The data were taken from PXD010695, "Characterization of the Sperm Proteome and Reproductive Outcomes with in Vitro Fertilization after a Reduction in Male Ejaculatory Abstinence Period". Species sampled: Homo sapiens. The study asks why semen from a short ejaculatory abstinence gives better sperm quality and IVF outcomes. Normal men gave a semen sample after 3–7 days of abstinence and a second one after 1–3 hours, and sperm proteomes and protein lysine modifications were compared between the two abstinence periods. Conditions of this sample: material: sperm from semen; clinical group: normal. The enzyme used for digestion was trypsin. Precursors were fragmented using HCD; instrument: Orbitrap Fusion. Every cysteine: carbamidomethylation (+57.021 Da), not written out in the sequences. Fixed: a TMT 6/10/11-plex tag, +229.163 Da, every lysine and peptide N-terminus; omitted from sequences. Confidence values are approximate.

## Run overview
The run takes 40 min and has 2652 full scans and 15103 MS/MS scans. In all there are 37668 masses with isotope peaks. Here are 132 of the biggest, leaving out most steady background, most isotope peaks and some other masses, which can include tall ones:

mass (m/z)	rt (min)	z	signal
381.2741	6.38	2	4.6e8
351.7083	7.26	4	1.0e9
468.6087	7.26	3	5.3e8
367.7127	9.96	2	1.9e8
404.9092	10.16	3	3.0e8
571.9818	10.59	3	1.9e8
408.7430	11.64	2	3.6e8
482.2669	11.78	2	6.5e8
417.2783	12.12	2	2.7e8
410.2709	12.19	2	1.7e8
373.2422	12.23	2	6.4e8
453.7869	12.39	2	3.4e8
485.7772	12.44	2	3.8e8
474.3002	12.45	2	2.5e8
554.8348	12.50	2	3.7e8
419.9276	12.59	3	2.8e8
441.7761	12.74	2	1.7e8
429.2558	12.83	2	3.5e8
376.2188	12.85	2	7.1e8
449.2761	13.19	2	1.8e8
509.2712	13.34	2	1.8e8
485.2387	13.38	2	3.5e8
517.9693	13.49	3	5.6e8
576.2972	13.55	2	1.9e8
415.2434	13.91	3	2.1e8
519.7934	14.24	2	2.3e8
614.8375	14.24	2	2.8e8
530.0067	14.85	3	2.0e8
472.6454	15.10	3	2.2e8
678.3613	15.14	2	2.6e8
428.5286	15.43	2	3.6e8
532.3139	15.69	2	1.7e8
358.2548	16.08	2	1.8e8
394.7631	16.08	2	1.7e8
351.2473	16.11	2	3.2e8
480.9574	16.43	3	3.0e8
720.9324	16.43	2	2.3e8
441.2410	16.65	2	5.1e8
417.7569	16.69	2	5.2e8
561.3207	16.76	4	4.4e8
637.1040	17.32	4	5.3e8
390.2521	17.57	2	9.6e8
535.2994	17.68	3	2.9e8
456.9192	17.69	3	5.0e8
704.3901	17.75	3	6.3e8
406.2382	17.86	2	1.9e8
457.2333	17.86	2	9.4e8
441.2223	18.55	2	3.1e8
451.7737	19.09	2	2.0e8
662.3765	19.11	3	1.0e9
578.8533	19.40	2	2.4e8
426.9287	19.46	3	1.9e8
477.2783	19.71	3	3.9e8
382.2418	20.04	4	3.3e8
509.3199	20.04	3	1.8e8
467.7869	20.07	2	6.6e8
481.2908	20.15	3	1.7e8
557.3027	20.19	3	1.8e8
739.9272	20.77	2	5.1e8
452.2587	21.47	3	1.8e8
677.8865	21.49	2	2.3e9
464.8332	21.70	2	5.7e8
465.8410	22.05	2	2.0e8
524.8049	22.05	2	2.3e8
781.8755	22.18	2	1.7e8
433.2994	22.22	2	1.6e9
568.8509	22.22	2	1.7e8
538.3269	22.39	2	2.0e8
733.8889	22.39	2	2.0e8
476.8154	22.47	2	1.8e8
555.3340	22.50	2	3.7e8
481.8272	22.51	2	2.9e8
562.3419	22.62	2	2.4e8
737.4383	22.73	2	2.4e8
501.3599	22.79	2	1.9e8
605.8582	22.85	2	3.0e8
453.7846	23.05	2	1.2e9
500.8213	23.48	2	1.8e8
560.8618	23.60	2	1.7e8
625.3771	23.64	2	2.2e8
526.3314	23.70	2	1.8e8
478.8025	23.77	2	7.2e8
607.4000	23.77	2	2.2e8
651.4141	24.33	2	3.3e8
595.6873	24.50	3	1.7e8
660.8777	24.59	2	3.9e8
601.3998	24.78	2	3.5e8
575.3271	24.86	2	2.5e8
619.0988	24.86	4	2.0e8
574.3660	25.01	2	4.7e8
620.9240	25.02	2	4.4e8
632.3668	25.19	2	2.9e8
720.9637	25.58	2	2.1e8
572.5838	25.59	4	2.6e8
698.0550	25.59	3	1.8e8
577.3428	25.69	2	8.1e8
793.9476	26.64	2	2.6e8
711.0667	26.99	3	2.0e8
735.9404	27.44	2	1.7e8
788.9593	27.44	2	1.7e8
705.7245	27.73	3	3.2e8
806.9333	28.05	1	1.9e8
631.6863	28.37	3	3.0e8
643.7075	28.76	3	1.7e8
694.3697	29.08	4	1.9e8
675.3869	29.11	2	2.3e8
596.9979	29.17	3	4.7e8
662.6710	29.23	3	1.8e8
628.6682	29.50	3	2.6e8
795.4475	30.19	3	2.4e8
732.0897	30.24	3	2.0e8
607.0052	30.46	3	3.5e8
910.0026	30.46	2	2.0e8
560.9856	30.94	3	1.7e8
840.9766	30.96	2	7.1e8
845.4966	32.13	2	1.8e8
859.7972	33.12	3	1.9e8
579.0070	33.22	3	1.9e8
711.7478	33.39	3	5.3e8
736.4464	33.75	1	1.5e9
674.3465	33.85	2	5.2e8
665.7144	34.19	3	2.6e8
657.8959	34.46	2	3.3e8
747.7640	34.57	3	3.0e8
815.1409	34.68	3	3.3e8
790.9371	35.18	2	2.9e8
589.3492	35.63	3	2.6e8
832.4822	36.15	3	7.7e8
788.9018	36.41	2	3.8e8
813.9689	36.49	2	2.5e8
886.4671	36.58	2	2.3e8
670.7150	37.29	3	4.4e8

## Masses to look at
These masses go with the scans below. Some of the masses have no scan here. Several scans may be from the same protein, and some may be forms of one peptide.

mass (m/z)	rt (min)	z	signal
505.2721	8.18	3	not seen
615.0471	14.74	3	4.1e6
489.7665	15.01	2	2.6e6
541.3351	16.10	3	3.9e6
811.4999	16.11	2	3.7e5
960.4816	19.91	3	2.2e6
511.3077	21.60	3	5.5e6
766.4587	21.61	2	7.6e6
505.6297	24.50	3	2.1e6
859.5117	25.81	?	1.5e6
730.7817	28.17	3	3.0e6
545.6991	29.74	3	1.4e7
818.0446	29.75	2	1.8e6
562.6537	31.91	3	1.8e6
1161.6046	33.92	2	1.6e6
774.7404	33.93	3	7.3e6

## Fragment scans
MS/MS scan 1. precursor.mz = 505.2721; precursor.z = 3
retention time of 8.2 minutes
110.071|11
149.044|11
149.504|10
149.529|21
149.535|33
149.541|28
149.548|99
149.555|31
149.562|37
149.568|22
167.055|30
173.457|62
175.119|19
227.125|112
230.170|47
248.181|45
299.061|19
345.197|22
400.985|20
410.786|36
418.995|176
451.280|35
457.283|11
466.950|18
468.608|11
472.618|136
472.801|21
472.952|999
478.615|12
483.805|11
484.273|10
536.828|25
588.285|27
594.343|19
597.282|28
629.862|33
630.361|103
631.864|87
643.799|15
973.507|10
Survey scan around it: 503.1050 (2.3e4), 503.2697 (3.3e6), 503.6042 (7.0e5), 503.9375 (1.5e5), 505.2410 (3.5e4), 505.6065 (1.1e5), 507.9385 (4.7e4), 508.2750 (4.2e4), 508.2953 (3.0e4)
What it could be: unassigned

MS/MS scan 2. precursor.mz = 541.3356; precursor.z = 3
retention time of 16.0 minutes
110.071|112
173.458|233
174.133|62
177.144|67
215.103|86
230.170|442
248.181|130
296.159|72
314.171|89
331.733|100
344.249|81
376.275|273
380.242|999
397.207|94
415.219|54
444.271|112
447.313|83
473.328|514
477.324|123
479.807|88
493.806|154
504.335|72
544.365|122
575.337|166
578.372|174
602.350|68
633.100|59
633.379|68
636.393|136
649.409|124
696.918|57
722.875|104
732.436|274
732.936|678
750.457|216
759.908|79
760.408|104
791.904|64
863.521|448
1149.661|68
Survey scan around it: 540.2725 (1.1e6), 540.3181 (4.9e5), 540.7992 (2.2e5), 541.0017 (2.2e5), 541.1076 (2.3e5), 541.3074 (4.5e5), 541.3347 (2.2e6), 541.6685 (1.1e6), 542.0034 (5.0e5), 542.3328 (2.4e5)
What it could be:
* YKHVYPK	0.90
Assignments: {"y1": 376.275, "y2": 473.328, "y3": 636.393, "b3++": 444.271, "b4++": 493.806, "b5": 1149.661, "b5++": 575.337, "Imm-H": 110.071}

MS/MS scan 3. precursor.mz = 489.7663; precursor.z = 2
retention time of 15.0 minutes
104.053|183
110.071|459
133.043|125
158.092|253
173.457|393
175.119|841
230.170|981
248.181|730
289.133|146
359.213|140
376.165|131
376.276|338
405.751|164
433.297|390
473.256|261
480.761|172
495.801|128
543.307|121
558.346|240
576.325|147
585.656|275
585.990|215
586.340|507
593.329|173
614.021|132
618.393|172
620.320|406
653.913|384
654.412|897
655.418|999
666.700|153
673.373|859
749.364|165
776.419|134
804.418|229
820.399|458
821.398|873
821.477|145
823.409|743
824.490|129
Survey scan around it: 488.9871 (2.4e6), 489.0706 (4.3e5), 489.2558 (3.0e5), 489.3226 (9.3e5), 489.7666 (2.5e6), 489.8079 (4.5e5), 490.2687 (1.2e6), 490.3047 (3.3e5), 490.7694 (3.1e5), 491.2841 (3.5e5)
What it could be:
* EGGISMR	0.99
Assignments: {"y1": 175.119, "y6": 620.320, "b1": 359.213, "b3": 473.256, "b4": 586.340, "b5": 673.373, "b6": 804.418, "y1-NH3": 158.092, "y2-NH3": 289.133, "y3-NH3": 376.165, "a4": 558.346, "a6": 776.419, "p-H2O++": 480.761, "Imm-M": 104.053, "tag ion": 230.170}

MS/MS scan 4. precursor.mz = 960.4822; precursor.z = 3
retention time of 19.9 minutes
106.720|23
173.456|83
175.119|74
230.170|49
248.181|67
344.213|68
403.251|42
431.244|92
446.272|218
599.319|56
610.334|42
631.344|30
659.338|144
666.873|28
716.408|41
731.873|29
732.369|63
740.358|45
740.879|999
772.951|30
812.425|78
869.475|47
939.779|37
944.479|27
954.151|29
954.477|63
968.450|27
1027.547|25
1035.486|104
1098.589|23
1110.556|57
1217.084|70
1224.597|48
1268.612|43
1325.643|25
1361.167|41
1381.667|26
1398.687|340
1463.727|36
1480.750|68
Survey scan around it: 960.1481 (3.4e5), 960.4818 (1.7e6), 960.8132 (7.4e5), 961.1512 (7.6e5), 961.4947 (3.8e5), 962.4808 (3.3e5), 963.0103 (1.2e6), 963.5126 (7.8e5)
What it could be:
* NSPMPLGTAQGDPGEAGTRPGPDASLR selected as M+1	0.90
Assignments: {"y1": 175.119, "y4": 446.272, "y8": 812.425, "y12++": 599.319, "y15": 1480.750, "y15++": 740.879, "y23++": 1110.556, "y25++": 1224.597, "b1": 344.213, "b2": 431.244, "b4": 659.338, "b6": 869.475, "b8": 1027.547, "b9": 1098.589, "b12": 1398.687, "b23++": 1217.084, "y15-NH3": 1463.727, "y15-H2O++": 731.873, "y15-NH3++": 732.369, "b12-NH3": 1381.667, "a2": 403.251, "a4": 631.344, "p-H2O+++": 954.151, "p-NH3+++": 954.477, "tag ion": 230.170}

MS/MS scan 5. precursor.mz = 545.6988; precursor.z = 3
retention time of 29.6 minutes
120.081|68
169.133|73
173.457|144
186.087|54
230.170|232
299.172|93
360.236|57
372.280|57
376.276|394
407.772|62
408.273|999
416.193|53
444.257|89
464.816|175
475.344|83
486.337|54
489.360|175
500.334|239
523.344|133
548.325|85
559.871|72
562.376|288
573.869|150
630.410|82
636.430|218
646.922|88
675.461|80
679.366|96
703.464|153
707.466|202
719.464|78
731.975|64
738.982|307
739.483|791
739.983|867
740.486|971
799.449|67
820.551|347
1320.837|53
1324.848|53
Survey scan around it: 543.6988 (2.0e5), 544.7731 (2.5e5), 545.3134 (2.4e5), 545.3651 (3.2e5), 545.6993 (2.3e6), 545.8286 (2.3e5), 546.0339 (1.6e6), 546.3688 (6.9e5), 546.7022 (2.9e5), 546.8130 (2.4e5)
What it could be:
* LKDLAFLK	0.99
Assignments: {"y1": 376.276, "y2": 489.360, "y3": 636.430, "y4": 707.466, "y5": 820.551, "y7++": 646.922, "b3++": 408.273, "b4++": 464.816, "b5++": 500.334, "b6++": 573.869, "b7++": 630.410, "Imm-F": 120.081, "tag ion": 230.170}

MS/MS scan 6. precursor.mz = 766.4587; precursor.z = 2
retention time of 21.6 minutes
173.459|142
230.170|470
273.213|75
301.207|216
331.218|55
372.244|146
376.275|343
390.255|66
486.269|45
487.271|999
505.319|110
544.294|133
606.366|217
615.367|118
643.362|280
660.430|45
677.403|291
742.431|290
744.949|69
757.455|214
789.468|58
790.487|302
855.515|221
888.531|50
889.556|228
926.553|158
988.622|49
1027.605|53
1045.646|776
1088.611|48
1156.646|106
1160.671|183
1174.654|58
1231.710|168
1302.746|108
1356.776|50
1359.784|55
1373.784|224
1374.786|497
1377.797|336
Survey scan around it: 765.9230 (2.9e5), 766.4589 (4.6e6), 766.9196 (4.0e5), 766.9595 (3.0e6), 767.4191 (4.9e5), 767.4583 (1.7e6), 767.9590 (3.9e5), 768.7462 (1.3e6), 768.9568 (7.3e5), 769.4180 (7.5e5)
What it could be:
* TIAEVEGAGVK	0.90
Assignments: {"y1": 376.275, "y5": 660.430, "y6": 789.468, "y7": 888.531, "y9": 1088.611, "b1": 331.218, "b10": 1156.646, "p-H2O++": 757.455, "tag ion": 230.170}

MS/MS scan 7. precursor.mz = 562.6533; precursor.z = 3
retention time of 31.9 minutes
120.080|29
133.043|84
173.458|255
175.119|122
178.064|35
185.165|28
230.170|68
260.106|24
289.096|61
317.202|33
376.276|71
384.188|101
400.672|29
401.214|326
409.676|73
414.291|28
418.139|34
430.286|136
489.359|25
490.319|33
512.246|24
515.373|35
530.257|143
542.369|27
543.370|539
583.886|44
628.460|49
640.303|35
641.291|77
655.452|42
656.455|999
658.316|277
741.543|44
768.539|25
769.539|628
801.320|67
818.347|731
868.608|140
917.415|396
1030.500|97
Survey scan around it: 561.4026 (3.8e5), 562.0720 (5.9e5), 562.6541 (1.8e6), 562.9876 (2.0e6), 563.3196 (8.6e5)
What it could be:
* SLLLLVCQEPER	0.99
Assignments: {"y1": 175.119, "y3": 401.214, "y4": 530.257, "y5": 658.316, "y6": 818.347, "y6++": 409.676, "y7": 917.415, "y8": 1030.500, "b1": 317.202, "b2": 430.286, "b3": 543.370, "b4": 656.455, "b5": 769.539, "b6": 868.608, "y3-NH3": 384.188, "y4-H2O": 512.246, "y5-H2O": 640.303, "y5-NH3": 641.291, "y6-NH3": 801.320, "y6-H2O++": 400.672, "a3": 515.373, "a4": 628.460, "a5": 741.543, "internal VC": 260.106, "internal CQ": 289.096, "internal CQE": 418.139, "Imm-C(cam)": 133.043, "tag ion": 230.170}

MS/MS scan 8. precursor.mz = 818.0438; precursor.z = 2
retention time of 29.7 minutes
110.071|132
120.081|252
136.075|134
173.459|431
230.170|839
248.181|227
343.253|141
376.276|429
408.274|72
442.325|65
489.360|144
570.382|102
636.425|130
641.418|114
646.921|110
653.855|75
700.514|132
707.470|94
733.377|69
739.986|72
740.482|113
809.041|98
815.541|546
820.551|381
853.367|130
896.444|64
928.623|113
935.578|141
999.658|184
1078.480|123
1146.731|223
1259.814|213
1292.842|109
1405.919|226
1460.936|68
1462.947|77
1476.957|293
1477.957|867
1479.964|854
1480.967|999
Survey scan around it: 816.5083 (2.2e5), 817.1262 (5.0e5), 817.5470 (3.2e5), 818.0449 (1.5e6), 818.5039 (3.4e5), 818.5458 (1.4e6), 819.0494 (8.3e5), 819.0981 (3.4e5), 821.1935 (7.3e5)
The same neutral mass as scan 5, at another charge and at about the same time. Recurring here: that scan's y1, y2, y3, y4, y5 and y7++.
What it could be:
* LKDLAFLK	0.99
Assignments: {"y1": 376.276, "y2": 489.360, "y3": 636.425, "y4": 707.470, "y5": 820.551, "y6": 935.578, "y7": 1292.842, "y7++": 646.921, "b1": 343.253, "b2": 700.514, "b3": 815.541, "b4": 928.623, "b5": 999.658, "b6": 1146.731, "b7": 1259.814, "p-H2O++": 809.041, "Imm-F": 120.081, "tag ion": 230.170}

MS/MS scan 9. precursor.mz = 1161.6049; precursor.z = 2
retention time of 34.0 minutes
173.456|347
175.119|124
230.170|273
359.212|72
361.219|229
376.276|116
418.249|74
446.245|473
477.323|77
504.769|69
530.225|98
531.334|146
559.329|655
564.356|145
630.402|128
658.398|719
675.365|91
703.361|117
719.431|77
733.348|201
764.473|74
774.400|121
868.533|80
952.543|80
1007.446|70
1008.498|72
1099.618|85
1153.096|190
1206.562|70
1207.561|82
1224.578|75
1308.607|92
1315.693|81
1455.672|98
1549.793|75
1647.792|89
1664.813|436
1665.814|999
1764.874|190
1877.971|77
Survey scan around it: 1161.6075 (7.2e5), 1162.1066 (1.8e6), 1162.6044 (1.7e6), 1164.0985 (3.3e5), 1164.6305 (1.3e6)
What it could be:
* SEIVPLFTSLASDEQDSVR	0.90
Assignments: {"y1": 175.119, "y3": 361.219, "y6": 733.348, "y11": 1206.562, "y15": 1664.813, "b2": 446.245, "b3": 559.329, "b4": 658.398, "b6": 868.533, "y15-NH3": 1647.792, "a2": 418.249, "a3": 531.334, "a4": 630.402, "p-NH3++": 1153.096, "tag ion": 230.170, "y11 13C": 1207.561}

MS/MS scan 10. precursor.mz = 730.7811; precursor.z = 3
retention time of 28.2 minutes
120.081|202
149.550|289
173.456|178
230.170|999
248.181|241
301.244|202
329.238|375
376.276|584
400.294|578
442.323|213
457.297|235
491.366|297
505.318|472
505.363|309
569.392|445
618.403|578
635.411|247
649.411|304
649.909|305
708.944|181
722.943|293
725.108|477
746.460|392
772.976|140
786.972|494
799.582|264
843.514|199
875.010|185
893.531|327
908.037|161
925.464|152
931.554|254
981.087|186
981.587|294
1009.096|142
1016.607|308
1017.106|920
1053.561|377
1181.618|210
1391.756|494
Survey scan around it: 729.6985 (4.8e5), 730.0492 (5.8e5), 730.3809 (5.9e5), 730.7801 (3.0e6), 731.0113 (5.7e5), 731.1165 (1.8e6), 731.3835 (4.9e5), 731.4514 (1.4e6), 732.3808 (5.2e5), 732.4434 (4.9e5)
What it could be:
* VLKPIQCFQLEK	0.99
Assignments: {"y1": 376.276, "y2": 505.318, "y3": 618.403, "y4": 746.460, "y5": 893.531, "y6": 1053.561, "y7": 1181.618, "y9": 1391.756, "y10++": 875.010, "y11++": 931.554, "b1": 329.238, "b2": 442.323, "b3": 799.582, "b3++": 400.294, "b5++": 505.363, "b6++": 569.392, "b7++": 649.411, "b8++": 722.943, "b9++": 786.972, "b10++": 843.514, "b11++": 908.037, "a1": 301.244, "p-NH3+++": 725.108, "Imm-F": 120.081, "tag ion": 230.170, "b7++ 13C": 649.909}

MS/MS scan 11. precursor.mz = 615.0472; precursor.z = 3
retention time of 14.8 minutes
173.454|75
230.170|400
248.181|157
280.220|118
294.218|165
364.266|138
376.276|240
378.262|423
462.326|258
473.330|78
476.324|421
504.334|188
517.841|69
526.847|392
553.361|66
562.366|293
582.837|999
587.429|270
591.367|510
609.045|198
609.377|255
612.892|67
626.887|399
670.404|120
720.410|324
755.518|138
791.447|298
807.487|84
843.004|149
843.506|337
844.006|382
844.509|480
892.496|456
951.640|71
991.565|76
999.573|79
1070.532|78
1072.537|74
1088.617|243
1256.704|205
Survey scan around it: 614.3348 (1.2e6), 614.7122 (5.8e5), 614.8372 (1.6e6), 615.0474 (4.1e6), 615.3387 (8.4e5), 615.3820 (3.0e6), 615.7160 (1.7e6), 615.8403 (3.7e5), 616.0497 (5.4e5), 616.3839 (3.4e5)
What it could be:
* KPAPVTAESQK	0.99
Assignments: {"y1": 376.276, "y2": 504.334, "y3": 591.367, "y4": 720.410, "y5": 791.447, "y6": 892.496, "y7": 991.565, "y8": 1088.617, "y10": 1256.704, "b1": 587.429, "b1++": 294.218, "b3": 755.518, "b3++": 378.262, "b5": 951.640, "b5++": 476.324, "b6++": 526.847, "b7++": 562.366, "b8++": 626.887, "b9++": 670.404, "b6-H2O++": 517.841, "b7-H2O++": 553.361, "p-H2O+++": 609.045, "p-NH3+++": 609.377, "tag ion": 230.170}

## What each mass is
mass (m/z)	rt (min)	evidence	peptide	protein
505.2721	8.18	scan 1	not assigned	-
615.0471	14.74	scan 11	KPAPVTAESQK	SPATA31C1 (or a close relative)
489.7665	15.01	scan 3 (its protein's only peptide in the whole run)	EGGISMR	EIF4G3 (rests on one peptide)
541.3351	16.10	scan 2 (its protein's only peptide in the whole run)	YKHVYPK	NUDT19 (rests on one peptide)
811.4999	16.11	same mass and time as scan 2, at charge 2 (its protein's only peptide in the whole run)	YKHVYPK	NUDT19 (rests on one peptide)
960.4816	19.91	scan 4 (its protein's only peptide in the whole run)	NSPMPLGTAQGDPGEAGTRPGPDASLR selected as M+1	ACTL7B (rests on one peptide)
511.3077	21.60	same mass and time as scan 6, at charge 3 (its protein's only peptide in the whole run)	TIAEVEGAGVK	ARRDC1 (rests on one peptide)
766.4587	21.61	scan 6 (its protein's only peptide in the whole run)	TIAEVEGAGVK	ARRDC1 (rests on one peptide)
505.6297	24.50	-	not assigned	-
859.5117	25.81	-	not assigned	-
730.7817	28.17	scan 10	VLKPIQCFQLEK	SPATA31C1 (or a close relative)
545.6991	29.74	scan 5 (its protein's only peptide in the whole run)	LKDLAFLK	SLC35A4 (rests on one peptide)
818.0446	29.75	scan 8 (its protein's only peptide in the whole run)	LKDLAFLK	SLC35A4 (rests on one peptide)
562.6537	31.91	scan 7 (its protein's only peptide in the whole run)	SLLLLVCQEPER	EPS8L1 (rests on one peptide)
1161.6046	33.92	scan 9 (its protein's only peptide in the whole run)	SEIVPLFTSLASDEQDSVR	PPP2R1B (rests on one peptide)
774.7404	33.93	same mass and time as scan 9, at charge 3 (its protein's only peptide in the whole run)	SEIVPLFTSLASDEQDSVR	PPP2R1B (rests on one peptide)

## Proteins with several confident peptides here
- Scans 10 and 11: 2 peptides of Spermatogenesis-associated protein 31C1 (SPATA31C1, P0DKV0). These scans cover residues 671-682 and 1033-1043 of its 1188 residues. Each could also come from a close relative.